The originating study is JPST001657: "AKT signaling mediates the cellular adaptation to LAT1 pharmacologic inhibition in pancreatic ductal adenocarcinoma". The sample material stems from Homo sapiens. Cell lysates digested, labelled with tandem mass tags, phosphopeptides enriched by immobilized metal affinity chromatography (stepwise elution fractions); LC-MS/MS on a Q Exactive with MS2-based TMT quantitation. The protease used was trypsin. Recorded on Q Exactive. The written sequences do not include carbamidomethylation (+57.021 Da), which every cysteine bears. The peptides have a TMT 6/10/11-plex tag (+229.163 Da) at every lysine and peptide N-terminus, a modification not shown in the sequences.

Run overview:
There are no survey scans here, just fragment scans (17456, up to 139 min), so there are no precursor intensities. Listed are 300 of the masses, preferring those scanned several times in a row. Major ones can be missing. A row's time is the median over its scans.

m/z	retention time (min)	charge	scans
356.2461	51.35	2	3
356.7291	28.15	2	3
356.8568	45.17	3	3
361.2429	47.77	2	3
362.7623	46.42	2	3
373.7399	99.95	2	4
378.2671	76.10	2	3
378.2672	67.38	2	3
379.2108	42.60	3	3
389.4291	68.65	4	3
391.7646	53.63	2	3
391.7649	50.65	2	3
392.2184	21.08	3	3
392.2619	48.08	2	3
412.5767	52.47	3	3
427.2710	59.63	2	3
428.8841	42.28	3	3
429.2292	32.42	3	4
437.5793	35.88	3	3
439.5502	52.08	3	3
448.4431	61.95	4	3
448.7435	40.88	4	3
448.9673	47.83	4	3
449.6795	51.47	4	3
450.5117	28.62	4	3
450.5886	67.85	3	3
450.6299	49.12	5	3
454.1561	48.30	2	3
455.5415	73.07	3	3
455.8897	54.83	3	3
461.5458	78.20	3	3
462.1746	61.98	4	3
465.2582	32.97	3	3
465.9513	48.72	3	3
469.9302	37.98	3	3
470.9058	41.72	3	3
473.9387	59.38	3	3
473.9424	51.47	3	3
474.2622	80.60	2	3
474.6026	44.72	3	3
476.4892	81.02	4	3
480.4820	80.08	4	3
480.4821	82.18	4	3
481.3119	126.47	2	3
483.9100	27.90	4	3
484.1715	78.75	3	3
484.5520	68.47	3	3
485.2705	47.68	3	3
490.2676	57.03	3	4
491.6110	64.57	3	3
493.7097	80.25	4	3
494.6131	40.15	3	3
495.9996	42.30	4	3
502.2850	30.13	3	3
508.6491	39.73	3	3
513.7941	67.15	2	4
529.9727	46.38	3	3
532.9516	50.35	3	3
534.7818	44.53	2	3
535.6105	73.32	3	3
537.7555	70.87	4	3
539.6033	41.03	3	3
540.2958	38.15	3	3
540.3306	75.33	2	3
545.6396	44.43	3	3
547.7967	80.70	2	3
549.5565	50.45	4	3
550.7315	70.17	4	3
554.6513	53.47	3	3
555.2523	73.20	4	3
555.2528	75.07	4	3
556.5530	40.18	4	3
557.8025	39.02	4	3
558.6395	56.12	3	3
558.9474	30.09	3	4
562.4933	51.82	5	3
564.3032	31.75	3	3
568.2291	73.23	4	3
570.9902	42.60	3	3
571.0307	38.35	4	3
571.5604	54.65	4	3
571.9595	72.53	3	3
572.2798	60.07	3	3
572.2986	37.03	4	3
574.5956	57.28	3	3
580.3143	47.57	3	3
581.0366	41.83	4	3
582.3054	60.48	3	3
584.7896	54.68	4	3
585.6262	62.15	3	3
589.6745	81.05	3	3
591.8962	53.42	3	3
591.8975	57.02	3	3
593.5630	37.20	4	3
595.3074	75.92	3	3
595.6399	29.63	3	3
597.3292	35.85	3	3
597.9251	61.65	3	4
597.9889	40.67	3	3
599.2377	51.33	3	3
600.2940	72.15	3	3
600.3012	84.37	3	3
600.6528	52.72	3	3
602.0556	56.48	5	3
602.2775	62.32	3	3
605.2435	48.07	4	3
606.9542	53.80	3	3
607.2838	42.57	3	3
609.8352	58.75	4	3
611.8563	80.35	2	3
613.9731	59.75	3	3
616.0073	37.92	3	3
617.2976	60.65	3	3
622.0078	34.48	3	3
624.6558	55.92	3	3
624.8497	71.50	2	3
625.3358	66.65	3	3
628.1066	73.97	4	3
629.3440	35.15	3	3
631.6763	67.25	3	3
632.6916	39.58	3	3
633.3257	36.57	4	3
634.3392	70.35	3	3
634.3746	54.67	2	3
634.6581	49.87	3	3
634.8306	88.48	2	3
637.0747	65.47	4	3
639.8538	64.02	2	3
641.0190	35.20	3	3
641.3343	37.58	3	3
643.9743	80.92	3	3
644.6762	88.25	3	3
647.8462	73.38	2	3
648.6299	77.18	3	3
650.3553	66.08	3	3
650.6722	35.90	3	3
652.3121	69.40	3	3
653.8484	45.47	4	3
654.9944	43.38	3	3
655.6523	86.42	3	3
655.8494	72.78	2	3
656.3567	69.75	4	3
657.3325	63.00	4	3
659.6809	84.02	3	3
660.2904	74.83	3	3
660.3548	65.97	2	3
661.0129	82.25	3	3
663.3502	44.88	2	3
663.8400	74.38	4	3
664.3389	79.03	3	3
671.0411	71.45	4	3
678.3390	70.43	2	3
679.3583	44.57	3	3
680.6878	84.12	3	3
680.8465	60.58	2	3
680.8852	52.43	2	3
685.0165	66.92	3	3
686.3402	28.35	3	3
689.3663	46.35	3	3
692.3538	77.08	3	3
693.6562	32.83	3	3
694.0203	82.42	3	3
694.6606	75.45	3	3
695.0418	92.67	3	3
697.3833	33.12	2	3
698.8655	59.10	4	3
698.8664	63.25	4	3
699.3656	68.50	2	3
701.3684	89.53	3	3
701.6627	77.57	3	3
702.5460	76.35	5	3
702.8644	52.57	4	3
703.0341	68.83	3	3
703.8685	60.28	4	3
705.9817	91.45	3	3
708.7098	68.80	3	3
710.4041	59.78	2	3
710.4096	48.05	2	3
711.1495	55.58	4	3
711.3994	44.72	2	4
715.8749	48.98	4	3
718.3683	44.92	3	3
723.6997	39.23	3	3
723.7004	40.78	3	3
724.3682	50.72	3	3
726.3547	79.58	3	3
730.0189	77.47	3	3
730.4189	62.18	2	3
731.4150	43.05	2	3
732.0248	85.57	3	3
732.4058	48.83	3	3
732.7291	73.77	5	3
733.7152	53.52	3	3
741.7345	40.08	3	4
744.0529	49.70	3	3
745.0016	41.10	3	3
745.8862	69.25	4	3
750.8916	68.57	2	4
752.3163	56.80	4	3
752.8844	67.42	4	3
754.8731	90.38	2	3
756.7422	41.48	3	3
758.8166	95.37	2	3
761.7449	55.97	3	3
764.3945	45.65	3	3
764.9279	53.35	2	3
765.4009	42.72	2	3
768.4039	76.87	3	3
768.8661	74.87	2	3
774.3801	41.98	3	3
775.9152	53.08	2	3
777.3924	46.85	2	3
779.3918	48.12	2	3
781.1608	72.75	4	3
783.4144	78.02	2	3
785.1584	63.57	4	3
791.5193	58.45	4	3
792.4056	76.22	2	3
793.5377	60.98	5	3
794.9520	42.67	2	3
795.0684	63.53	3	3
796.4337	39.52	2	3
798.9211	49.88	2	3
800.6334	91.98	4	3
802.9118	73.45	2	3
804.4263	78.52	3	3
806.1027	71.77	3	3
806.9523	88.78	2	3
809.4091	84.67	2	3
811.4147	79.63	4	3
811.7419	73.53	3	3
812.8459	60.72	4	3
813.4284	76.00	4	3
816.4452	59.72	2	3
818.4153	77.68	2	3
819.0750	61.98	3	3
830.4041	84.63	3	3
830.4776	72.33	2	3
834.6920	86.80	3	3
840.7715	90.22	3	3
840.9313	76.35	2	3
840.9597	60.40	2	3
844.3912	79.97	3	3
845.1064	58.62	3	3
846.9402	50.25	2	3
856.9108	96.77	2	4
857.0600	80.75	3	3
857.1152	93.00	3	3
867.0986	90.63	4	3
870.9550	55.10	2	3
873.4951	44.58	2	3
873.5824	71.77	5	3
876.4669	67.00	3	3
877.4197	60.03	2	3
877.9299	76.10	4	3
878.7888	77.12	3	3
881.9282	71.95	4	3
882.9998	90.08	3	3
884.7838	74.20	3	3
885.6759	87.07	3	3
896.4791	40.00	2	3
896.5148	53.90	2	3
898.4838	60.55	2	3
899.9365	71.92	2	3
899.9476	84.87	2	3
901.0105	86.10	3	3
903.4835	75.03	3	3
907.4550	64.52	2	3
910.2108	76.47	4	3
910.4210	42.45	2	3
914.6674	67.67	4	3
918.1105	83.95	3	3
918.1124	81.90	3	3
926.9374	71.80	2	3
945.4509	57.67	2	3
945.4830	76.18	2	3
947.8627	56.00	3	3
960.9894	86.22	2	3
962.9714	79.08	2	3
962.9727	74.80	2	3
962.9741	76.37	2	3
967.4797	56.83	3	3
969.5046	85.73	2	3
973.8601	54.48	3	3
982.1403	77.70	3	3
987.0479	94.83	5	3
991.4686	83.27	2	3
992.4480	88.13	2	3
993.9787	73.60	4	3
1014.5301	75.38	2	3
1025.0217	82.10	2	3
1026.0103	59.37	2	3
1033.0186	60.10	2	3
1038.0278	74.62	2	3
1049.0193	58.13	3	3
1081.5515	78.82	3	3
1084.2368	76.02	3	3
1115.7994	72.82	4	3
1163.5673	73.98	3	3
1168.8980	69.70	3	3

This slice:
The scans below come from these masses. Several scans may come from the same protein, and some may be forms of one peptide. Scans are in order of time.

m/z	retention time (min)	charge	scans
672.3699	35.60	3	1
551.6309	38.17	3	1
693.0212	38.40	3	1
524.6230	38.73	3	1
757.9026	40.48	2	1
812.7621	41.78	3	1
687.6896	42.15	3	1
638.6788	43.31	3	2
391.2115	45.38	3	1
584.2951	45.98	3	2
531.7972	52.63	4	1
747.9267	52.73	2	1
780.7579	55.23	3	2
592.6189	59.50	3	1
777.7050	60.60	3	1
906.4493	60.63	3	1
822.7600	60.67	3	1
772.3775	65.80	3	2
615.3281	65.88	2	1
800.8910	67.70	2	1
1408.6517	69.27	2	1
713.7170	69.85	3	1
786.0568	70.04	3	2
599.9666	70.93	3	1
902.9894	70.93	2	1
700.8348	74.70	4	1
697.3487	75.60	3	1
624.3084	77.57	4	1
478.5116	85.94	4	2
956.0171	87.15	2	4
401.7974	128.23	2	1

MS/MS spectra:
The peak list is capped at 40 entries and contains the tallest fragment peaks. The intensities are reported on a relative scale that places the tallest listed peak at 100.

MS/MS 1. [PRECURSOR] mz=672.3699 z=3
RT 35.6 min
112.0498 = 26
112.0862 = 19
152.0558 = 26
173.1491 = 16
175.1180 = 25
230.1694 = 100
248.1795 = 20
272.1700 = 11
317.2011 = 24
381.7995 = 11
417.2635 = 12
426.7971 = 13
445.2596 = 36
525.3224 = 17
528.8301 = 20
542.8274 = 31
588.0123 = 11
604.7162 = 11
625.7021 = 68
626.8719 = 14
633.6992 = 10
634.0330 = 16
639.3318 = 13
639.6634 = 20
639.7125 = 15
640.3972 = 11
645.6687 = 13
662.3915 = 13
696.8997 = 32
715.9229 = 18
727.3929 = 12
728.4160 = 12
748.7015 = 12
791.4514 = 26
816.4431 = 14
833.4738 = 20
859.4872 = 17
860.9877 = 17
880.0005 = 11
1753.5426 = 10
Rank 1: SQPGQKPAAS[+79.9663]PRPR
Confidence in the match: 0.99
Annotation: y1 at 175.1180 | y2 at 272.1700 | y4 at 525.3224 | b1 at 317.2011 | b2 at 445.2596 | b5 at 727.3929 | b6++ at 542.8274 | b8++ at 626.8719 | b9++ at 662.3915 | y8-H3PO4 at 833.4738 | b10-H3PO4++ at 696.8997 | a2 at 417.2635 | precursor-H3PO4+++ at 639.7125 | PGQK internal at 640.3972 | imm(R-NH3) at 112.0862 | cleaved tag at 230.1694

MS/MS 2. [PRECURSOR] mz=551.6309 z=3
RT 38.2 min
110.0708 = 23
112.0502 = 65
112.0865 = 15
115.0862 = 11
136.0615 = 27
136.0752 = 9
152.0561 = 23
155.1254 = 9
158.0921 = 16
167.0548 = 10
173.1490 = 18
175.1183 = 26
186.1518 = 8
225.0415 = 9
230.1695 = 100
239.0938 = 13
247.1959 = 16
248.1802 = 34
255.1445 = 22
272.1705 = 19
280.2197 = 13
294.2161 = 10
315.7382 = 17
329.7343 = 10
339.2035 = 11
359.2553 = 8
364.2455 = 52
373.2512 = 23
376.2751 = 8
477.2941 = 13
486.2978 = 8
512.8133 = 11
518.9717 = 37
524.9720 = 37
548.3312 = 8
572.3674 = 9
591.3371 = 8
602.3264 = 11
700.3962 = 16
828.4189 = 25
Rank 1: KAS[+79.9663]PEAASTPR
Confidence in the match: 0.99
Annotation: y1 at 175.1183 | y2 at 272.1705 | y6 at 602.3264 | y8 at 828.4189 | b1++ at 294.2161 | b2++ at 329.7343 | y1-NH3 at 158.0921 | y2-NH3 at 255.1445 | b3-H3PO4++ at 364.2455 | b5-H3PO4++ at 477.2941 | b6-H3PO4++ at 512.8133 | b7-H3PO4++ at 548.3312 | precursor-H3PO4+++ at 518.9717 | imm(R-NH3) at 112.0865 | cleaved tag at 230.1695

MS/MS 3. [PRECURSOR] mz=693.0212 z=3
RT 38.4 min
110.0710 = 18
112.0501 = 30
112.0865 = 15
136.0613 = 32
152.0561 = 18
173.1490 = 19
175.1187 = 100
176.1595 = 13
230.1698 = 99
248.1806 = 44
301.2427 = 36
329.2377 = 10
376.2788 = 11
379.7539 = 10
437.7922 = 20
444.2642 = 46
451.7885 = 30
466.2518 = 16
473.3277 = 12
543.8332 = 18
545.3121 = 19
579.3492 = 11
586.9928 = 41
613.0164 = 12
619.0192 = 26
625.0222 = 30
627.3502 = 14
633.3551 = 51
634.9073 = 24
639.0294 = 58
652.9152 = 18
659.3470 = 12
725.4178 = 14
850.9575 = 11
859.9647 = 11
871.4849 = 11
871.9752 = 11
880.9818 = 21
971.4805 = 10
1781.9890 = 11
Rank 1: VDTKPSATSS[+79.9663]SM[+15.9949]RR
Confidence in the match: 0.30
Also possible: VDTKPSATSSS[+79.9663]M[+15.9949]RR (prob. 0.30); VDTKPSATS[+79.9663]SSM[+15.9949]RR (prob. 0.25); VDTKPSAT[+79.9663]SSSM[+15.9949]RR (prob. 0.15)
Localization is not certain.
Annotation (first sequence): y1 at 175.1187 | b1 at 329.2377 | b2 at 444.2642 | b3 at 545.3121 | b4++ at 451.7885 | b6++ at 543.8332 | b7++ at 579.3492 | a1 at 301.2427 | imm(R-NH3) at 112.0865 | cleaved tag at 230.1698

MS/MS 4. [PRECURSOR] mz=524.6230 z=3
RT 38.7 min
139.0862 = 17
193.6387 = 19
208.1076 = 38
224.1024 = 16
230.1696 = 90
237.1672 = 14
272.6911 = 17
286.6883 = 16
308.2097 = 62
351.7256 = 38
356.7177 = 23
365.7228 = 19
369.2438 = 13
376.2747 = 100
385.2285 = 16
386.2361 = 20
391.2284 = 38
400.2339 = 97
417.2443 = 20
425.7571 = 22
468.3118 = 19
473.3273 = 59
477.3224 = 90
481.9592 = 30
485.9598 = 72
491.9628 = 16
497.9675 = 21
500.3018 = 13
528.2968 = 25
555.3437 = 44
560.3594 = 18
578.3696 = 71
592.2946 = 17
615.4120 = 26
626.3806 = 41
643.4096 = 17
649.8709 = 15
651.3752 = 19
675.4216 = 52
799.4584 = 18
Rank 1: RVSASS[+79.9663]PTTK
Confidence in the match: 0.55
Also possible: RVSAS[+79.9663]SPTTK (prob. 0.40)
Localization is not certain.
Annotation (first sequence): y1 at 376.2747 | y2 at 477.3224 | y3 at 578.3696 | y4 at 675.4216 | b1++ at 193.6387 | b3++ at 286.6883 | b4 at 643.4096 | b5++ at 365.7228 | y3-H2O at 560.3594 | b2-NH3 at 468.3118 | b3-NH3 at 555.3437 | b4-NH3 at 626.3806 | b5-H2O++ at 356.7177 | b6-H3PO4 at 799.4584 | b6-H3PO4++ at 400.2339 | a4 at 615.4120 | precursor-H3PO4+++ at 491.9628 | cleaved tag at 230.1696

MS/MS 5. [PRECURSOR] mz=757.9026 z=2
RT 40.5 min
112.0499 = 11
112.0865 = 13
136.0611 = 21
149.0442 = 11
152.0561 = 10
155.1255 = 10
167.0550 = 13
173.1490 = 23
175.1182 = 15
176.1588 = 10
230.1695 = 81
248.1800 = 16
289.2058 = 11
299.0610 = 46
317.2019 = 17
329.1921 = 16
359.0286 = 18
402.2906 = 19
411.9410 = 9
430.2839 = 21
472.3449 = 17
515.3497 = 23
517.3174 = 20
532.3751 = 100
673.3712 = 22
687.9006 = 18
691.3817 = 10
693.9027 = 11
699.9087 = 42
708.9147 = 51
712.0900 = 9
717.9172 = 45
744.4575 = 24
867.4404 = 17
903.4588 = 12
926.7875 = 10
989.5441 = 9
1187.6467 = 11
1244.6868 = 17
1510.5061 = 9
Rank 1: SLSSS[+79.9663]PDKR
Confidence in the match: 0.85
Also possible: SLSS[+79.9663]SPDKR (prob. 0.15)
Localization is not certain.
Annotation (first sequence): y1 at 175.1182 | y2 at 532.3751 | y4 at 744.4575 | b1 at 317.2019 | b2 at 430.2839 | b3 at 517.3174 | y2-NH3 at 515.3497 | b5-H3PO4 at 673.3712 | a1 at 289.2058 | a2 at 402.2906 | precursor-H3PO4++ at 708.9147 | imm(R-NH3) at 112.0865 | cleaved tag at 230.1695

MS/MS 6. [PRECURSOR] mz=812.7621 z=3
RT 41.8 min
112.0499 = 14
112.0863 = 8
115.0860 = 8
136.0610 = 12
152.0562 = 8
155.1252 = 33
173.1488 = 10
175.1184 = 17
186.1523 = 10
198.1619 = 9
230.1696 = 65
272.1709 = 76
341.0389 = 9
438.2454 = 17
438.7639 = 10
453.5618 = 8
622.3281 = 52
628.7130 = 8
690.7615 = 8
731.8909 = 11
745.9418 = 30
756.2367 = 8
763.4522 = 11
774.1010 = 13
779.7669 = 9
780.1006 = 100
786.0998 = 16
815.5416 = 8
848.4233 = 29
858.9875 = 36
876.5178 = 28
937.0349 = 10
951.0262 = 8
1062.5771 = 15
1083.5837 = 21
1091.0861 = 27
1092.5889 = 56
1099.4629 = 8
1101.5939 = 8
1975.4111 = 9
Rank 1: SKSDGEAKPEPSPS[+79.9663]PR
Confidence in the match: 0.90
Annotation: y1 at 175.1184 | y2 at 272.1709 | b4 at 876.5178 | b4++ at 438.7639 | b6 at 1062.5771 | b8++ at 745.9418 | b10++ at 858.9875 | b12++ at 951.0262 | y4-H3PO4 at 438.2454 | y6-H3PO4 at 622.3281 | y8-H3PO4 at 848.4233 | y12-H3PO4++ at 731.8909 | precursor-H3PO4+++ at 780.1006 | imm(R-NH3) at 112.0863 | cleaved tag at 230.1696

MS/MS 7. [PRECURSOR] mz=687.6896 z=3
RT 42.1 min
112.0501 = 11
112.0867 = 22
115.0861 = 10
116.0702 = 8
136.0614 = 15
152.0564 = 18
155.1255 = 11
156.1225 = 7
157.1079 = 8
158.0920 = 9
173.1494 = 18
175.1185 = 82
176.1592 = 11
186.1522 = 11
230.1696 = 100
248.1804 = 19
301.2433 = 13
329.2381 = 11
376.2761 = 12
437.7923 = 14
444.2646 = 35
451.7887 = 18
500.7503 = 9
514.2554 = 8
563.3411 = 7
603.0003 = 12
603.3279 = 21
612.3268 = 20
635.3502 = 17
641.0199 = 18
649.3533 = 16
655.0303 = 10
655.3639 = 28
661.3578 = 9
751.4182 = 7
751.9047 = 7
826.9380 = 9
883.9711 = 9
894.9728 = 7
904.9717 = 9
Rank 1: VDTKPSATSSS[+79.9663]MRR
Confidence in the match: 0.25
Also possible: VDTKPSATS[+79.9663]SSMRR (prob. 0.20); VDTKPSATSS[+79.9663]SMRR (prob. 0.20); VDTKPS[+79.9663]ATSSSMRR (prob. 0.10); something unlisted (prob. 0.25)
Localization is not certain.
Annotation (first sequence): y1 at 175.1185 | b1 at 329.2381 | b2 at 444.2646 | b4++ at 451.7887 | y1-H2O at 157.1079 | y1-NH3 at 158.0920 | b11-H3PO4++ at 751.4182 | b13-H3PO4++ at 894.9728 | a1 at 301.2433 | precursor-H3PO4+++ at 655.0303 | imm(R-NH3) at 112.0867 | cleaved tag at 230.1696

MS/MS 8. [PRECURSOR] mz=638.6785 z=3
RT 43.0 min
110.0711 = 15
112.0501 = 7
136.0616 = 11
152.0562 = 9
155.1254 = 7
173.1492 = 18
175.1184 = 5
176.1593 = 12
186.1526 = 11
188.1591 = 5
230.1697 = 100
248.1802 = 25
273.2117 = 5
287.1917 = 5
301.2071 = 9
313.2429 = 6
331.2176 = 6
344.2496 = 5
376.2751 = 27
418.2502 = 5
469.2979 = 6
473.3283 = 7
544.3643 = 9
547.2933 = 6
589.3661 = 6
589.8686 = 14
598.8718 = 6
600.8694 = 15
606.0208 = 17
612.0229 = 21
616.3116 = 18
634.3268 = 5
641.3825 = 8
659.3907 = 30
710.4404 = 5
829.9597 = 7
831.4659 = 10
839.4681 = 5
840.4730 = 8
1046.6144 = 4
Rank 1: TSES[+79.9663]PSKPGEK
Confidence in the match: 0.90
Also possible: TSESPS[+79.9663]KPGEK (prob. 0.05)
Localization is not certain.
Annotation (first sequence): y1 at 376.2751 | y4 at 659.3907 | y7++ at 600.8694 | b1 at 331.2176 | b2 at 418.2502 | b3 at 547.2933 | y4-H2O at 641.3825 | b4-H3PO4 at 616.3116 | precursor-H3PO4+++ at 606.0208 | cleaved tag at 230.1697

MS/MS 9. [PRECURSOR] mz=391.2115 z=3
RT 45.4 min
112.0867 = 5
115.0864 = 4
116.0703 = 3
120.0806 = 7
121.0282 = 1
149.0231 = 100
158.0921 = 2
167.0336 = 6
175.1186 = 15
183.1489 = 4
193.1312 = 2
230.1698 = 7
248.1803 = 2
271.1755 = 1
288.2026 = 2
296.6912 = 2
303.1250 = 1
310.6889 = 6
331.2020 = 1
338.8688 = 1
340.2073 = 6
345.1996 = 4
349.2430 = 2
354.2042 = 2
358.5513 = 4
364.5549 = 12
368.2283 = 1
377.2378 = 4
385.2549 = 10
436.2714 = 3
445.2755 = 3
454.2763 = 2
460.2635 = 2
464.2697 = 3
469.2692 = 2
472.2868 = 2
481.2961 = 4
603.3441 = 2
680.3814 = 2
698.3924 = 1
Rank 1: FSRS[+79.9663]PIR
Confidence in the match: 0.99
Annotation: y1 at 175.1186 | y2 at 288.2026 | y3 at 385.2549 | y3++ at 193.1312 | b1 at 377.2378 | b2 at 464.2697 | b3++ at 310.6889 | y1-NH3 at 158.0921 | y2-NH3 at 271.1755 | y3-NH3 at 368.2283 | y4-H3PO4 at 454.2763 | b3-NH3 at 603.3441 | b4-H3PO4++ at 345.1996 | a1 at 349.2430 | a2 at 436.2714 | precursor-H3PO4+++ at 358.5513 | imm(R-NH3) at 112.0867 | imm(F) at 120.0806 | cleaved tag at 230.1698

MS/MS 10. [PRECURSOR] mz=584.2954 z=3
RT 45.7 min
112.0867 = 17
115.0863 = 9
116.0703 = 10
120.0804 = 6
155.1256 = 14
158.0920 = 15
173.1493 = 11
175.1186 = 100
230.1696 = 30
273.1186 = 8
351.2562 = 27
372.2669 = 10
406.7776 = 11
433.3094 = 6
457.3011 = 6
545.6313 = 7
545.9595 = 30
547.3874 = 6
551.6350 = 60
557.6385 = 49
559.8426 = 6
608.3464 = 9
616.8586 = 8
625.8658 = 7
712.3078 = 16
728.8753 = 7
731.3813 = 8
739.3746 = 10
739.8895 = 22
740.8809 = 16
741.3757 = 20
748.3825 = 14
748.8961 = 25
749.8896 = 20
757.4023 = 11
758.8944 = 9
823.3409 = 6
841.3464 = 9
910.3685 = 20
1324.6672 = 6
Rank 1: KRS[+79.9663]EGFSMDR
Confidence in the match: 0.99
Annotation: y1 at 175.1186 | y6 at 712.3078 | y7 at 841.3464 | b2++ at 372.2669 | y1-NH3 at 158.0920 | y2-NH3 at 273.1186 | y7-H2O at 823.3409 | y8-H3PO4 at 910.3685 | b3-H3PO4++ at 406.7776 | b7-H3PO4++ at 616.8586 | b9-H3PO4++ at 739.8895 | precursor-H3PO4+++ at 551.6350 | imm(R-NH3) at 112.0867 | imm(F) at 120.0804 | cleaved tag at 230.1696

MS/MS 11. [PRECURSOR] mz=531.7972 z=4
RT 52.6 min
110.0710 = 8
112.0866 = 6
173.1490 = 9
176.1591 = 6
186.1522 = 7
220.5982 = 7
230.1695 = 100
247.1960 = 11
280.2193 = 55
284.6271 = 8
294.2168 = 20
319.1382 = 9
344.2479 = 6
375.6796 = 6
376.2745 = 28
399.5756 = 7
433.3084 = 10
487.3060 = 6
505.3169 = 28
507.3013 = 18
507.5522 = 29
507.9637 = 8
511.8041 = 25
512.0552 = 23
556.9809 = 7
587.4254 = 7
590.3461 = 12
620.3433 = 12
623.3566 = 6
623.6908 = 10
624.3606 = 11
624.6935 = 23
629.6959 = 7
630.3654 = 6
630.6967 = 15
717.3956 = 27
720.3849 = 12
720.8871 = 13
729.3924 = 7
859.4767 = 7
Rank 1: KPS[+79.9663]ASERLPDEK
Confidence in the match: 0.50
Also possible: KPSAS[+79.9663]ERLPDEK (prob. 0.40)
Localization is not certain.
Annotation (first sequence): y1 at 376.2745 | y2 at 505.3169 | y3 at 620.3433 | y4 at 717.3956 | b1 at 587.4254 | b1++ at 294.2168 | y2-H2O at 487.3060 | y11-H3PO4++ at 720.3849 | precursor-H3PO4++++ at 507.3013 | imm(R-NH3) at 112.0866 | cleaved tag at 230.1695 | precursor-H3PO4++++ 13C at 507.5522 | y11-H3PO4++ 13C at 720.8871

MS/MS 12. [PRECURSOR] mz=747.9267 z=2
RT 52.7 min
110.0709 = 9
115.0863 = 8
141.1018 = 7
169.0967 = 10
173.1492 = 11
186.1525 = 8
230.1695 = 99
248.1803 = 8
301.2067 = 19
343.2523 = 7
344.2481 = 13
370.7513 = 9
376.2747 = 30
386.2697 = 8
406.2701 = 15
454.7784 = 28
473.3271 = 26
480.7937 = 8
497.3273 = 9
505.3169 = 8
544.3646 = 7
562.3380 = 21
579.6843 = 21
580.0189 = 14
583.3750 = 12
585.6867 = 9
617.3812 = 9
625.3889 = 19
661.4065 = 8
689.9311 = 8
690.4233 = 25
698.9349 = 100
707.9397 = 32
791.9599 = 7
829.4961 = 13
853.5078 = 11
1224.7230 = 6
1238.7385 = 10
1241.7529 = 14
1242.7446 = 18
Rank 1: RLGS[+79.9663]VEAPK
Confidence in the match: 0.99
Annotation: y1 at 376.2747 | y2 at 473.3271 | y3 at 544.3646 | b1 at 386.2697 | b4-H3PO4 at 625.3889 | b6-H3PO4 at 853.5078 | precursor-H3PO4++ at 698.9349 | cleaved tag at 230.1695

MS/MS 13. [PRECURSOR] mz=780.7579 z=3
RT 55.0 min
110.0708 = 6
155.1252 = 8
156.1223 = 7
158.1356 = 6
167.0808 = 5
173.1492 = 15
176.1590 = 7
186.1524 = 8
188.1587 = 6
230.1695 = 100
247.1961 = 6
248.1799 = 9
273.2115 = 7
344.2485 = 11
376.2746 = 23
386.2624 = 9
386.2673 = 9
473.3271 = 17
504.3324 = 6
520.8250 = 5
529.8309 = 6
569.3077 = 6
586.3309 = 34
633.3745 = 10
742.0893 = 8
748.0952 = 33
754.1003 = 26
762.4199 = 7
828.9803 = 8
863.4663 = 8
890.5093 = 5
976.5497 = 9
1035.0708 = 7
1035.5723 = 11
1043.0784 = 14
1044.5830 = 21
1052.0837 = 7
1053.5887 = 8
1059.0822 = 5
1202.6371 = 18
Rank 1: RMS[+79.9663]PKPELTEEQK
Confidence in the match: 0.99
Annotation: y1 at 376.2746 | y2 at 504.3324 | y3 at 633.3745 | y4 at 762.4199 | y5 at 863.4663 | y6 at 976.5497 | y8 at 1202.6371 | y10++ at 828.9803 | b1 at 386.2673 | b3-H3PO4 at 586.3309 | b5-H3PO4++ at 520.8250 | precursor-H3PO4+++ at 748.0952 | cleaved tag at 230.1695

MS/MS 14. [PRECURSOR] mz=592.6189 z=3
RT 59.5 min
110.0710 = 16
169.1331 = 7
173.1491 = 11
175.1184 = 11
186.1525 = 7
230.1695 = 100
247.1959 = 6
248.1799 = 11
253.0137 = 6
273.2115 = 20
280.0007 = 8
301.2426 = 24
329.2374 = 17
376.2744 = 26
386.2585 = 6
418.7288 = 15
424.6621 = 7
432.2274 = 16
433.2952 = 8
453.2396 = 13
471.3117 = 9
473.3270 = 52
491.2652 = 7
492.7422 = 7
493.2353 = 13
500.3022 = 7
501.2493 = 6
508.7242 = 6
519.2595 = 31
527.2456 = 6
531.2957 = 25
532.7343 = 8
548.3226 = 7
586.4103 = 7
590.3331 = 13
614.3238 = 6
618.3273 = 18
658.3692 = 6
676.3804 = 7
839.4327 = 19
Rank 1: no confident match

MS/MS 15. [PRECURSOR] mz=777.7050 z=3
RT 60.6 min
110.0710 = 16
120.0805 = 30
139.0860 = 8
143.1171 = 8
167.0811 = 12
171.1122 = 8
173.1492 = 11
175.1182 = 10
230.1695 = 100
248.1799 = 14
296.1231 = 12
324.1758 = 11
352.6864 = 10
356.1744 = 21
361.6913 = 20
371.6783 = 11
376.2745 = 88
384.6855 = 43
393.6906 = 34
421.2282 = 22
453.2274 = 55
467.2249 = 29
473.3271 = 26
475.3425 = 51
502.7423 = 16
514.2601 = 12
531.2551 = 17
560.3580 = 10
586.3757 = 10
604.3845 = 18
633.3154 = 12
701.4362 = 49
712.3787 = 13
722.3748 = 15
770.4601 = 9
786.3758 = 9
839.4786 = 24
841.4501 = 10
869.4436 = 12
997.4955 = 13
Rank 1: M[+15.9949]HGGTGFAGIDSSS[+79.9663]PEVK
Confidence in the match: 0.80
Also possible: M[+15.9949]HGGTGFAGIDS[+79.9663]SSPEVK (prob. 0.10); M[+15.9949]HGGTGFAGIDSS[+79.9663]SPEVK (prob. 0.10)
Localization is not certain.
Annotation (first sequence): y1 at 376.2745 | y2 at 475.3425 | y3 at 604.3845 | y4 at 701.4362 | b2 at 514.2601 | b6 at 786.3758 | b6++ at 393.6906 | b7++ at 467.2249 | b8++ at 502.7423 | b9++ at 531.2551 | y3-H2O at 586.3757 | y5-H3PO4 at 770.4601 | b5-H2O++ at 356.1744 | b6-CH4SO at 722.3748 | b6-H2O++ at 384.6855 | b7-CH4SO at 869.4436 | b9-CH4SO at 997.4955 | GI-CO internal at 143.1171 | GI internal at 171.1122 | imm(H) at 110.0710 | imm(F) at 120.0805 | cleaved tag at 230.1695

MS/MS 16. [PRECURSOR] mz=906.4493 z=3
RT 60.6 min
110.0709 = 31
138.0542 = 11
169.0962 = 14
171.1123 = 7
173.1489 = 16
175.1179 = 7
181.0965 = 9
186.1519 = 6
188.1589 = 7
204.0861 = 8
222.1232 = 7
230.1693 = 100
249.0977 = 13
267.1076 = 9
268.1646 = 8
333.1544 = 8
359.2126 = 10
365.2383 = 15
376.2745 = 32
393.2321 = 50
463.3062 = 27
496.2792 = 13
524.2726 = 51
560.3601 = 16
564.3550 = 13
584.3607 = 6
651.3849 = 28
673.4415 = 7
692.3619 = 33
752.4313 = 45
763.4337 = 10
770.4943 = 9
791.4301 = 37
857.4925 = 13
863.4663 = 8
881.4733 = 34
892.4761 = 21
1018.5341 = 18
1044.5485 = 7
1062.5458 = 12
Rank 1: YMPAVTST[+79.9663]PTVNQHETSTSK
Confidence in the match: 0.60
Also possible: YMPAVTS[+79.9663]TPTVNQHETSTSK (prob. 0.25); YMPAVTSTPT[+79.9663]VNQHETSTSK (prob. 0.10)
Localization is not certain.
Annotation (first sequence): y1 at 376.2745 | y2 at 463.3062 | y3 at 564.3550 | y4 at 651.3849 | y5 at 752.4313 | y6 at 881.4733 | y7 at 1018.5341 | b1 at 393.2321 | b2 at 524.2726 | b4 at 692.3619 | b5 at 791.4301 | b6 at 892.4761 | y6-H2O at 863.4663 | b8-H3PO4 at 1062.5458 | a1 at 365.2383 | a2 at 496.2792 | a5 at 763.4337 | PA internal at 169.0962 | AV internal at 171.1123 | HE-H2O internal at 249.0977 | HE internal at 267.1076 | PAV internal at 268.1646 | imm(H) at 110.0709 | cleaved tag at 230.1693

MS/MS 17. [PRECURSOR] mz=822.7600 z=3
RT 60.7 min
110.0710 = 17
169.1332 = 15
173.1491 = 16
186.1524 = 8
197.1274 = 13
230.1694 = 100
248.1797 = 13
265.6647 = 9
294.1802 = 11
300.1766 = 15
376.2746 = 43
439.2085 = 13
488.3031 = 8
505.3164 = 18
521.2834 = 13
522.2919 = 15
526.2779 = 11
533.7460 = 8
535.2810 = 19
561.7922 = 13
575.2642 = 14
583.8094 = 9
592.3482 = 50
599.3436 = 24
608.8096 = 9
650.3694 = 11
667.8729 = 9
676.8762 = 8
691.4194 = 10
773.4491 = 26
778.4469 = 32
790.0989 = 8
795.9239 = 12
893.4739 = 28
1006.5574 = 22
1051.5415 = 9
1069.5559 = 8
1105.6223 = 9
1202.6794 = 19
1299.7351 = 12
Rank 1: SGRS[+79.9663]PTGNTPPVIDSVSEK
Confidence in the match: 0.95
Annotation: y1 at 376.2746 | y2 at 505.3164 | y3 at 592.3482 | y4 at 691.4194 | y5 at 778.4469 | y6 at 893.4739 | y7 at 1006.5574 | y8 at 1105.6223 | y9 at 1202.6794 | y10 at 1299.7351 | y10++ at 650.3694 | b3++ at 265.6647 | b8++ at 533.7460 | b4-H3PO4 at 599.3436 | b4-H3PO4++ at 300.1766 | b6-H2O++ at 439.2085 | b9-H3PO4 at 1069.5559 | b9-H3PO4++ at 535.2810 | b9-H2O++ at 575.2642 | b10-H3PO4++ at 583.8094 | b14-H3PO4++ at 795.9239 | precursor-H3PO4+++ at 790.0989 | PV-CO internal at 169.1332 | PV internal at 197.1274 | PPV internal at 294.1802 | PPVID internal at 522.2919 | cleaved tag at 230.1694

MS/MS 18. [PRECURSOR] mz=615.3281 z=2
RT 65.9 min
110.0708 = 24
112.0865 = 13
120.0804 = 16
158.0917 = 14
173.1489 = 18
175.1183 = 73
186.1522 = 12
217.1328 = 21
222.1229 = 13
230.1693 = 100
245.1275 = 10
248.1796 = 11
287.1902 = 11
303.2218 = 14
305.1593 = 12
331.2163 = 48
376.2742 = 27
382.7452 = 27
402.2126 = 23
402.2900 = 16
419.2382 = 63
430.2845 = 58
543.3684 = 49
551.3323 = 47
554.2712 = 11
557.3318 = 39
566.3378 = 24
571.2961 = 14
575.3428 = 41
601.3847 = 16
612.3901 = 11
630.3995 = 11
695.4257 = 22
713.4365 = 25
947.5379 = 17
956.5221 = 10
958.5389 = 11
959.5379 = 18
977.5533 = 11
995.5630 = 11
Rank 1: TVLST[+79.9663]PFR
Confidence in the match: 0.98
Annotation: y1 at 175.1183 | y3 at 419.2382 | b1 at 331.2163 | b2 at 430.2845 | b3 at 543.3684 | b4 at 630.3995 | y1-NH3 at 158.0917 | y2-NH3 at 305.1593 | y3-NH3 at 402.2126 | b4-H2O at 612.3901 | b5-H3PO4 at 713.4365 | a1 at 303.2218 | a2 at 402.2900 | precursor-H3PO4++ at 566.3378 | PF-CO internal at 217.1328 | PF internal at 245.1275 | imm(R-NH3) at 112.0865 | imm(F) at 120.0804 | cleaved tag at 230.1693

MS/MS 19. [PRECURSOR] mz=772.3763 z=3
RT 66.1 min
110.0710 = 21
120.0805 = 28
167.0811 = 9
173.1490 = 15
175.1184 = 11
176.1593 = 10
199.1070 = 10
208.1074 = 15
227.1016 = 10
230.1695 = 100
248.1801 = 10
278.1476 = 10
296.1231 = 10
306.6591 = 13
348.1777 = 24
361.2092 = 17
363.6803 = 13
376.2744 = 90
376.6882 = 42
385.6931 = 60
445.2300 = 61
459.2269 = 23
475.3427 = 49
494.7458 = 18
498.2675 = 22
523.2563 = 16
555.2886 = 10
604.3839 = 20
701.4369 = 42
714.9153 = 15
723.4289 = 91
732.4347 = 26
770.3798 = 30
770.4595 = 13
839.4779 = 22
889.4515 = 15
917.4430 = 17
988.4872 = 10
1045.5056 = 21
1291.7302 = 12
Rank 1: MHGGTGFAGIDSSS[+79.9663]PEVK
Confidence in the match: 0.85
Also possible: MHGGTGFAGIDS[+79.9663]SSPEVK (prob. 0.10); MHGGTGFAGIDSS[+79.9663]SPEVK (prob. 0.05)
Localization is not certain.
Annotation (first sequence): y1 at 376.2744 | y2 at 475.3427 | y3 at 604.3839 | y4 at 701.4369 | b1 at 361.2092 | b2 at 498.2675 | b3 at 555.2886 | b3++ at 278.1476 | b4++ at 306.6591 | b6 at 770.3798 | b6++ at 385.6931 | b7 at 917.4430 | b7++ at 459.2269 | b8 at 988.4872 | b8++ at 494.7458 | b9 at 1045.5056 | b9++ at 523.2563 | y5-H3PO4 at 770.4595 | b5-H2O++ at 348.1777 | b6-H2O++ at 376.6882 | a7 at 889.4515 | PE-CO internal at 199.1070 | PE internal at 227.1016 | imm(H) at 110.0710 | imm(F) at 120.0805 | cleaved tag at 230.1695

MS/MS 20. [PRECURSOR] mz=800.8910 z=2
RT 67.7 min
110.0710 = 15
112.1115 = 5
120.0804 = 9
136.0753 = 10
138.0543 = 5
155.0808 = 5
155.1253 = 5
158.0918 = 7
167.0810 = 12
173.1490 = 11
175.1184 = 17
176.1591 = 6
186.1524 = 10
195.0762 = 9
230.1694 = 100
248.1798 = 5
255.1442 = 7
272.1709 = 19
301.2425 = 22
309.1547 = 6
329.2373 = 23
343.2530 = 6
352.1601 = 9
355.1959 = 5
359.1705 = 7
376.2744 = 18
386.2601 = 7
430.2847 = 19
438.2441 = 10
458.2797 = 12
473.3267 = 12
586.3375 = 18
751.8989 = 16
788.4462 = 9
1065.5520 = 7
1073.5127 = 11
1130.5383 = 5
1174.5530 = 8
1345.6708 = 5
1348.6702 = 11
Rank 1: VTPFNYNPS[+79.9663]PR
Confidence in the match: 0.99
Annotation: y1 at 175.1184 | y2 at 272.1709 | b1 at 329.2373 | b2 at 430.2847 | b5 at 788.4462 | b7 at 1065.5520 | y1-NH3 at 158.0918 | y2-NH3 at 255.1442 | y4-H3PO4 at 438.2441 | y9-H3PO4 at 1073.5127 | y10-H3PO4 at 1174.5530 | a1 at 301.2425 | precursor-H3PO4++ at 751.8989 | PFN internal at 359.1705 | imm(F) at 120.0804 | imm(Y) at 136.0753 | cleaved tag at 230.1694

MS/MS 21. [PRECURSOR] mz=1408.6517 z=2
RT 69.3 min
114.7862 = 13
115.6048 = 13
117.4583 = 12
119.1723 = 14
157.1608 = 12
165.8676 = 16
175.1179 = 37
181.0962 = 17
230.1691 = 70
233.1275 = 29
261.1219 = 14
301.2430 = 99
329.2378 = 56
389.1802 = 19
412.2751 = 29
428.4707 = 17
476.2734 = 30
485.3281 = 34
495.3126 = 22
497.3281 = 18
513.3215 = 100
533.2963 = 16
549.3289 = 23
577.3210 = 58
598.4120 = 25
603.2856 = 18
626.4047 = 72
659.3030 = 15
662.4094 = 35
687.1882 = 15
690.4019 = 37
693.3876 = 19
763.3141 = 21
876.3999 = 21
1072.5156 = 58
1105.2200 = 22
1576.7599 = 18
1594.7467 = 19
Rank 1: VM[+15.9949]TIPYQPM[+15.9949]PASS[+79.9663]PVICAGGQDR
Confidence in the match: 0.65
Also possible: VM[+15.9949]TIPY[+79.9663]QPM[+15.9949]PASSPVICAGGQDR (prob. 0.15); VM[+15.9949]TIPYQPM[+15.9949]PAS[+79.9663]SPVICAGGQDR (prob. 0.10)
Localization is not certain.
Annotation (first sequence): y1 at 175.1179 | y6 at 603.2856 | y7 at 763.3141 | y8 at 876.3999 | y10 at 1072.5156 | b1 at 329.2378 | b2 at 476.2734 | b3 at 577.3210 | b4 at 690.4019 | b2-CH4SO at 412.2751 | b3-CH4SO at 513.3215 | b4-CH4SO at 626.4047 | a1 at 301.2430 | a3 at 549.3289 | a4 at 662.4094 | PYQ internal at 389.1802 | cleaved tag at 230.1691

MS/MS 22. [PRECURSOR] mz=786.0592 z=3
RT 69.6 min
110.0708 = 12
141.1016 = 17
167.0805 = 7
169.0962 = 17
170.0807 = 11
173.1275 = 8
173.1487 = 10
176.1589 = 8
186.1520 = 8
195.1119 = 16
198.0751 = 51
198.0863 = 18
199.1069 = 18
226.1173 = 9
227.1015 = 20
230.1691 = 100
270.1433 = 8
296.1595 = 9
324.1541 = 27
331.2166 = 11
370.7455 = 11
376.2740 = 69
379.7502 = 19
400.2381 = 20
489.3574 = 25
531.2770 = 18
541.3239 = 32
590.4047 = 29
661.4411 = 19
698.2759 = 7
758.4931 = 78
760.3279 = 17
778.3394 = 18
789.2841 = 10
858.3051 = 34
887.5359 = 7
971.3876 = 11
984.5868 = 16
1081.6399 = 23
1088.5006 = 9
Rank 1: TS[+79.9663]MCSIQSAPPEPATLK
Confidence in the match: 0.98
Annotation: y1 at 376.2740 | y2 at 489.3574 | y3 at 590.4047 | y4 at 661.4411 | y5 at 758.4931 | y5++ at 379.7502 | y6 at 887.5359 | y7 at 984.5868 | y8 at 1081.6399 | y8++ at 541.3239 | b1 at 331.2166 | b4 at 789.2841 | y5-H2O++ at 370.7455 | b2-H3PO4 at 400.2381 | b3-H3PO4 at 531.2770 | b5-H3PO4 at 778.3394 | b5-H2O at 858.3051 | b6-H2O at 971.3876 | AP-CO internal at 141.1016 | AP internal at 169.0962 | PP internal at 195.1119 | PE-CO internal at 199.1069 | PE internal at 227.1015 | PAT internal at 270.1433 | PPE internal at 324.1541 | cleaved tag at 230.1691

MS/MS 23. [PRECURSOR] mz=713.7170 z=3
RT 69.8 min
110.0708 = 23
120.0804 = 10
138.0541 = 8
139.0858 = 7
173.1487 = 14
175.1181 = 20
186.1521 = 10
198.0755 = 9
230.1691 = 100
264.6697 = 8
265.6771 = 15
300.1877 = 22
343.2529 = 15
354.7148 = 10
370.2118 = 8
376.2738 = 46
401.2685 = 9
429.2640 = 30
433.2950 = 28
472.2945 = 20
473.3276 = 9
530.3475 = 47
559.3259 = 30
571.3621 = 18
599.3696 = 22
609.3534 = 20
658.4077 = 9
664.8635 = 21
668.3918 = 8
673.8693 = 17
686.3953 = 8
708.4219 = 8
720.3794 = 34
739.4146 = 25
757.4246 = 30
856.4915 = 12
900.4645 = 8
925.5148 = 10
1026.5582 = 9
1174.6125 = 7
Rank 1: LESPTVSTLTPSS[+79.9663]PGK
Confidence in the match: 0.95
Annotation: y1 at 376.2738 | y2 at 433.2950 | y3 at 530.3475 | y3++ at 265.6771 | b1 at 343.2529 | b2 at 472.2945 | b3 at 559.3259 | b5 at 757.4246 | b6 at 856.4915 | y4-H3PO4 at 599.3696 | y4-H3PO4++ at 300.1877 | y5-H3PO4 at 686.3953 | b5-H2O at 739.4146 | b7-H2O at 925.5148 | b8-H2O at 1026.5582 | cleaved tag at 230.1691

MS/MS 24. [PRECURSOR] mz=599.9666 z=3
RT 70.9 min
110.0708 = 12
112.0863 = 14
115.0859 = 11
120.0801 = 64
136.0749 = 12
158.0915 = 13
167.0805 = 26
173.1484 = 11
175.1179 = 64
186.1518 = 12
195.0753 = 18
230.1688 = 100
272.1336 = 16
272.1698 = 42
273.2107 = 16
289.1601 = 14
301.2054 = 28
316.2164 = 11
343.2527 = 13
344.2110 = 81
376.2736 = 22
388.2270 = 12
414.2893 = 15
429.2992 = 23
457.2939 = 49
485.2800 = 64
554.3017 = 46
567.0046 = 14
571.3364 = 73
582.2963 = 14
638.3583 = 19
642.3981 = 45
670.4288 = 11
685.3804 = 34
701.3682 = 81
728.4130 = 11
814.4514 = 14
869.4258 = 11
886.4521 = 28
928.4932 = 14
Rank 1: NLNNSNLFS[+79.9663]PVNR
Confidence in the match: 0.99
Annotation: y1 at 175.1179 | y2 at 289.1601 | y3 at 388.2270 | y4 at 485.2800 | b1 at 344.2110 | b2 at 457.2939 | b3 at 571.3364 | b4 at 685.3804 | b6 at 886.4521 | y1-NH3 at 158.0915 | y2-NH3 at 272.1336 | y5-H3PO4 at 554.3017 | y6-H3PO4 at 701.3682 | y7-H3PO4 at 814.4514 | y8-H3PO4 at 928.4932 | b6-NH3 at 869.4258 | a1 at 316.2164 | a2 at 429.2992 | imm(R-NH3) at 112.0863 | imm(F) at 120.0801 | cleaved tag at 230.1688

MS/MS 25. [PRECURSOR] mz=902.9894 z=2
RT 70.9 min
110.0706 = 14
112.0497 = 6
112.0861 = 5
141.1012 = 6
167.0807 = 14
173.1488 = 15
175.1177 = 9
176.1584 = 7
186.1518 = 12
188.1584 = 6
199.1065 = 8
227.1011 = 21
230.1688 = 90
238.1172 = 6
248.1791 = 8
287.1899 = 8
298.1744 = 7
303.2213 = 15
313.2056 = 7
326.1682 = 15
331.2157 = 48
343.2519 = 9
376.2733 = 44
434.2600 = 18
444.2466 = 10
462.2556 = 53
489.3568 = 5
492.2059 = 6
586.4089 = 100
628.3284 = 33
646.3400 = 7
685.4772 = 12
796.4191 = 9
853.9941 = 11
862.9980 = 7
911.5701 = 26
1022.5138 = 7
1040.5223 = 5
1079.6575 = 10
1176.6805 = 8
Rank 1: TMPS[+79.9663]PAPEVPLK
Confidence in the match: 0.99
Annotation: y1 at 376.2733 | y2 at 489.3568 | y3 at 586.4089 | y4 at 685.4772 | y6 at 911.5701 | y8 at 1079.6575 | b1 at 331.2157 | b2 at 462.2556 | b2-H2O at 444.2466 | b4-H3PO4 at 628.3284 | b6-H3PO4 at 796.4191 | b8-H3PO4 at 1022.5138 | a1 at 303.2213 | a2 at 434.2600 | precursor-H3PO4++ at 853.9941 | PE-CO internal at 199.1065 | PE internal at 227.1011 | PEV internal at 326.1682 | cleaved tag at 230.1688

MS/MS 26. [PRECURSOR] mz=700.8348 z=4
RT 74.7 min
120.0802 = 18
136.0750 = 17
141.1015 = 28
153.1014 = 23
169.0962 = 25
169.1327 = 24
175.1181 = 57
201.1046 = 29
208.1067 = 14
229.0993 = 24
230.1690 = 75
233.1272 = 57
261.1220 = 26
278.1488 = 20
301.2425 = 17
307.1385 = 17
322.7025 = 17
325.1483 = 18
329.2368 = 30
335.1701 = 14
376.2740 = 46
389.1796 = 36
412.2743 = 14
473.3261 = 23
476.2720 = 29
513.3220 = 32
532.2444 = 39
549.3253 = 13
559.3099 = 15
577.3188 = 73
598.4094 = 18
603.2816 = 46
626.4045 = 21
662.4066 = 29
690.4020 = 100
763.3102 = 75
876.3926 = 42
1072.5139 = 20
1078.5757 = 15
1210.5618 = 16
Rank 1: VM[+15.9949]TIPYQPMPASS[+79.9663]PVICAGGQDR
Confidence in the match: 0.75
Also possible: VM[+15.9949]TIPYQPMPAS[+79.9663]SPVICAGGQDR (prob. 0.20)
Localization is not certain.
Annotation (first sequence): y1 at 175.1181 | y5 at 532.2444 | y6 at 603.2816 | y7 at 763.3102 | y8 at 876.3926 | y10 at 1072.5139 | b1 at 329.2368 | b2 at 476.2720 | b3 at 577.3188 | b4 at 690.4020 | b7 at 1078.5757 | b2-CH4SO at 412.2743 | b3-CH4SO at 513.3220 | b3-H2O at 559.3099 | b4-CH4SO at 626.4045 | a1 at 301.2425 | a3 at 549.3253 | a4 at 662.4066 | PA-CO internal at 141.1015 | PA internal at 169.0962 | PM-CO internal at 201.1046 | PM internal at 229.0993 | PY-CO internal at 233.1272 | PY internal at 261.1220 | PYQ internal at 389.1796 | imm(Y) at 136.0750 | cleaved tag at 230.1690

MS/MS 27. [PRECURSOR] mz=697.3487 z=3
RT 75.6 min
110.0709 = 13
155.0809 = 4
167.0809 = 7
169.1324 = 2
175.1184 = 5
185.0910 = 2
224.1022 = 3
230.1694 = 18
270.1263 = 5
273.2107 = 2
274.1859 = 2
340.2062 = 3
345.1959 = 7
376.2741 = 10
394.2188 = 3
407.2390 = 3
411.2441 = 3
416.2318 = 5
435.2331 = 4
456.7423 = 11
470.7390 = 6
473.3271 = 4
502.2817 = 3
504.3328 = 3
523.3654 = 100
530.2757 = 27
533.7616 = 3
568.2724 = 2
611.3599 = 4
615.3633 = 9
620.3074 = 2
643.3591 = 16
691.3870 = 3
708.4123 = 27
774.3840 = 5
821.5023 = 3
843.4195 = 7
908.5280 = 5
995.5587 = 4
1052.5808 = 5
Rank 1: DANIMS[+79.9663]PGSSLPSLHVR
Confidence in the match: 0.99
Annotation: y1 at 175.1184 | y2 at 274.1859 | y3 at 411.2441 | y5 at 611.3599 | y6 at 708.4123 | y7 at 821.5023 | y8 at 908.5280 | y9 at 995.5587 | y10 at 1052.5808 | b1 at 345.1959 | b2 at 416.2318 | b3 at 530.2757 | b4 at 643.3591 | y3-NH3 at 394.2188 | y6-NH3 at 691.3870 | b6-H3PO4 at 843.4195 | a3 at 502.2817 | a4 at 615.3633 | PG internal at 155.0809 | PS-H2O internal at 167.0809 | PS internal at 185.0910 | PSLH internal at 435.2331 | imm(H) at 110.0709 | cleaved tag at 230.1694

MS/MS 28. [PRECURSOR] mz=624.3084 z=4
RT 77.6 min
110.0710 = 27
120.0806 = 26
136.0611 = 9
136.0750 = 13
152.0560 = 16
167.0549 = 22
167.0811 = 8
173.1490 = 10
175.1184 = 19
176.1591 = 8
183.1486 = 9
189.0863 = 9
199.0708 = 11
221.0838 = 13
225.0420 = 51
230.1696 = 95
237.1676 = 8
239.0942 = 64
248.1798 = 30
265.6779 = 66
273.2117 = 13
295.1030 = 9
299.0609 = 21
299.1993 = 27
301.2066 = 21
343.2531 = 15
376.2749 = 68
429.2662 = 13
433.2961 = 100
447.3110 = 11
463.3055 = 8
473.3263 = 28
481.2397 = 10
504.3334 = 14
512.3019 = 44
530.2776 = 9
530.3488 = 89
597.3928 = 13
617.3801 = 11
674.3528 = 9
Rank 1: not identified

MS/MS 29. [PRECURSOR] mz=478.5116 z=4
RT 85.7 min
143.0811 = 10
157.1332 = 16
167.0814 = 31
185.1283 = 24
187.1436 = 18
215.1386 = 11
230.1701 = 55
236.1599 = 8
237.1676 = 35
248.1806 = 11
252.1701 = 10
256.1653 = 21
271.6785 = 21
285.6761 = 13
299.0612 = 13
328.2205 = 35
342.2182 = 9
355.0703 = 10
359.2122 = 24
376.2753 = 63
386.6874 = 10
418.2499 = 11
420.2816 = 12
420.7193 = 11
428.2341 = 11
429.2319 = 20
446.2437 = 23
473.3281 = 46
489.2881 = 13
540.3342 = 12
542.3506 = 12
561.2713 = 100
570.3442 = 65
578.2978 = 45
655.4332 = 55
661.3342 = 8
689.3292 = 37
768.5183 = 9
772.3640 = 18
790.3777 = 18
Rank 1: ESDQTLAALLS[+79.9663]PK
Confidence in the match: 0.99
Annotation: y1 at 376.2753 | y2 at 473.3281 | y2++ at 237.1676 | b1 at 359.2122 | b2 at 446.2437 | b3 at 561.2713 | b4 at 689.3292 | b5 at 790.3777 | y3-H3PO4 at 542.3506 | y3-H3PO4++ at 271.6785 | y4-H3PO4 at 655.4332 | y4-H3PO4++ at 328.2205 | y5-H3PO4 at 768.5183 | y6-H3PO4++ at 420.2816 | b2-H2O at 428.2341 | b5-H2O at 772.3640 | a2 at 418.2499 | a4 at 661.3342 | AA internal at 143.0811 | LA-CO internal at 157.1332 | LA internal at 185.1283 | TL-CO internal at 187.1436 | TL internal at 215.1386 | LAA internal at 256.1653 | cleaved tag at 230.1701

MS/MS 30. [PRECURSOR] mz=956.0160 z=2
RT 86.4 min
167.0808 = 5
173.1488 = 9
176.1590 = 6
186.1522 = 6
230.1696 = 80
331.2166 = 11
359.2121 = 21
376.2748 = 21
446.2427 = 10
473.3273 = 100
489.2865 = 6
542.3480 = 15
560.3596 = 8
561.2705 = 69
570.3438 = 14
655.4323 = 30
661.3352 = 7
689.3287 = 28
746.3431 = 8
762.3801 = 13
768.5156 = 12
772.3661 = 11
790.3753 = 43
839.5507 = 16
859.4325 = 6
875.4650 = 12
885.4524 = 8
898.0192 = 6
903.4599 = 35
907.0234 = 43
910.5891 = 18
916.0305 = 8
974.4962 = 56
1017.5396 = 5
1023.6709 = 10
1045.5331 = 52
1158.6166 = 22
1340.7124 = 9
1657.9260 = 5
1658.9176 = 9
Same neutral mass as scan 29, at another charge. The peaks in common include scan 29's b1, b2, b3, b4, b5, y1 and y2.
Rank 1: ESDQTLAALLS[+79.9663]PK
Confidence in the match: 0.99
Annotation: y1 at 376.2748 | y2 at 473.3273 | b1 at 359.2121 | b2 at 446.2427 | b3 at 561.2705 | b4 at 689.3287 | b5 at 790.3753 | b6 at 903.4599 | b7 at 974.4962 | b8 at 1045.5331 | b9 at 1158.6166 | y3-H3PO4 at 542.3480 | y4-H3PO4 at 655.4323 | y5-H3PO4 at 768.5156 | y6-H3PO4 at 839.5507 | y7-H3PO4 at 910.5891 | y8-H3PO4 at 1023.6709 | b5-H2O at 772.3661 | b6-H2O at 885.4524 | b11-H3PO4 at 1340.7124 | a1 at 331.2166 | a4 at 661.3352 | a5 at 762.3801 | a6 at 875.4650 | a8 at 1017.5396 | precursor-H3PO4++ at 907.0234 | cleaved tag at 230.1696

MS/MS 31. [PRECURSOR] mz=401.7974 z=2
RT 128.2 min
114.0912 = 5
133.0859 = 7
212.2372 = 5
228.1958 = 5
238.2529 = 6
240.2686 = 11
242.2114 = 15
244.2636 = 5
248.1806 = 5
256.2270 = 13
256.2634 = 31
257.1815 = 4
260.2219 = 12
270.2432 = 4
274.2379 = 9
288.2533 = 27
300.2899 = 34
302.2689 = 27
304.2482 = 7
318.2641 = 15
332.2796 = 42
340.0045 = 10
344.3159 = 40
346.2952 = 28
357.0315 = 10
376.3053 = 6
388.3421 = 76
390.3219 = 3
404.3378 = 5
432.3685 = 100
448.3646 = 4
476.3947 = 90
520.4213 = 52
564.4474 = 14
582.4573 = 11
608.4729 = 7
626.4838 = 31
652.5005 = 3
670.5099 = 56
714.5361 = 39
Rank 1: no reliable match

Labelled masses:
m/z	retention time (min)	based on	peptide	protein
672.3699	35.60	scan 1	SQPGQKPAAS[+79.9663]PRPR	CAST
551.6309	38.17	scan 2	KAS[+79.9663]PEAASTPR	PML
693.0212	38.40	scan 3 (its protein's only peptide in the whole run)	VDTKPSATSS[+79.9663]SM[+15.9949]RR (site uncertain)	SLC45A4 (rests on one peptide)
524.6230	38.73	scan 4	RVSASS[+79.9663]PTTK (site uncertain)	PHF20
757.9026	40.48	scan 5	SLSSS[+79.9663]PDKR (site uncertain)	PHF20
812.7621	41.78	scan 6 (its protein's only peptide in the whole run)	SKSDGEAKPEPSPS[+79.9663]PR	DNMT1 (rests on one peptide)
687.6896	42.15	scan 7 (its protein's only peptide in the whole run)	VDTKPSATSSS[+79.9663]MRR (only a guess)	SLC45A4, if the peptide is right (rests on one peptide)
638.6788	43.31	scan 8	TSES[+79.9663]PSKPGEK (site uncertain)	CAST
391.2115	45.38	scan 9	FSRS[+79.9663]PIR	SON
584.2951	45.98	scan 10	KRS[+79.9663]EGFSMDR	HDGFL2
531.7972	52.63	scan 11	KPS[+79.9663]ASERLPDEK (site uncertain)	PCM1
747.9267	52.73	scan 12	RLGS[+79.9663]VEAPK	NOP2
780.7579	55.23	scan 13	RMS[+79.9663]PKPELTEEQK	CETN2
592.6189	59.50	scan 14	unlabelled	-
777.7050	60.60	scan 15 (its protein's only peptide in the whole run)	M[+15.9949]HGGTGFAGIDSSS[+79.9663]PEVK (site uncertain)	PCBP1 (rests on one peptide)
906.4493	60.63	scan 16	YMPAVTST[+79.9663]PTVNQHETSTSK (site uncertain)	PCM1
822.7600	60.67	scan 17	SGRS[+79.9663]PTGNTPPVIDSVSEK	APC
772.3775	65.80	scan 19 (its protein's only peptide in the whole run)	MHGGTGFAGIDSSS[+79.9663]PEVK (site uncertain)	PCBP1 (rests on one peptide)
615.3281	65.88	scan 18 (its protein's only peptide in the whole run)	TVLST[+79.9663]PFR	CDC5L (rests on one peptide)
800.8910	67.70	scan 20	VTPFNYNPS[+79.9663]PR	APC
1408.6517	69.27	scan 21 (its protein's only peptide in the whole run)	VM[+15.9949]TIPYQPM[+15.9949]PASS[+79.9663]PVICAGGQDR (site uncertain)	PCBP1 (rests on one peptide)
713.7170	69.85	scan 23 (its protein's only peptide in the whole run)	LESPTVSTLTPSS[+79.9663]PGK	PYCR2 (rests on one peptide)
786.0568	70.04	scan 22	TS[+79.9663]MCSIQSAPPEPATLK	CAST (or a close relative)
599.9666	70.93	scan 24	NLNNSNLFS[+79.9663]PVNR	NUP98
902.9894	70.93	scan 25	TMPS[+79.9663]PAPEVPLK	NUP98
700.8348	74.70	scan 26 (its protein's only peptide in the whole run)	VM[+15.9949]TIPYQPMPASS[+79.9663]PVICAGGQDR (site uncertain)	PCBP1 (rests on one peptide)
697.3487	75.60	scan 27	DANIMS[+79.9663]PGSSLPSLHVR	APC
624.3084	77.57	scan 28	unlabelled	-
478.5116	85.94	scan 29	ESDQTLAALLS[+79.9663]PK	SON
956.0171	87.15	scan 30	ESDQTLAALLS[+79.9663]PK	SON
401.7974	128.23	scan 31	unlabelled	-

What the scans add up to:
- Scans 1, 8 and 22: 3 peptides of Isoform 5 of Calpastatin (CAST, P20810-5). These scans cover residues 2-15, 31-41 and 458-474 of its 756 residues. 1 of the peptides could also come from a close relative.
- Scans 4 and 5: 2 peptides of PHD finger protein 20 (PHF20, Q9BVI0). These scans cover residues 155-163 and 514-523 of its 1012 residues.
- Scans 9, 29 and 30: 2 peptides of Protein SON (SON, P18583). These scans cover residues 1687-1699 and 2028-2034 of its 2426 residues.
- Scans 11 and 16: 2 peptides of Pericentriolar material 1 protein (PCM1, Q15154). These scans cover residues 382-393 and 788-807 of its 2024 residues.
- Scans 15, 19, 21 and 26: 2 peptides of Poly(rC)-binding protein 1 (PCBP1, Q15365). These scans cover residues 178-200 and 251-268 of its 356 residues.
- Scans 17, 20 and 27: 3 peptides of Adenomatous polyposis coli protein (APC, P25054). These scans cover residues 739-755, 2671-2689 and 2781-2791 of its 2843 residues.
- Scans 24 and 25: 2 peptides of Nuclear pore complex protein Nup98-Nup96 (NUP98, P52948). These scans cover residues 604-616 and 1096-1107 of its 1817 residues.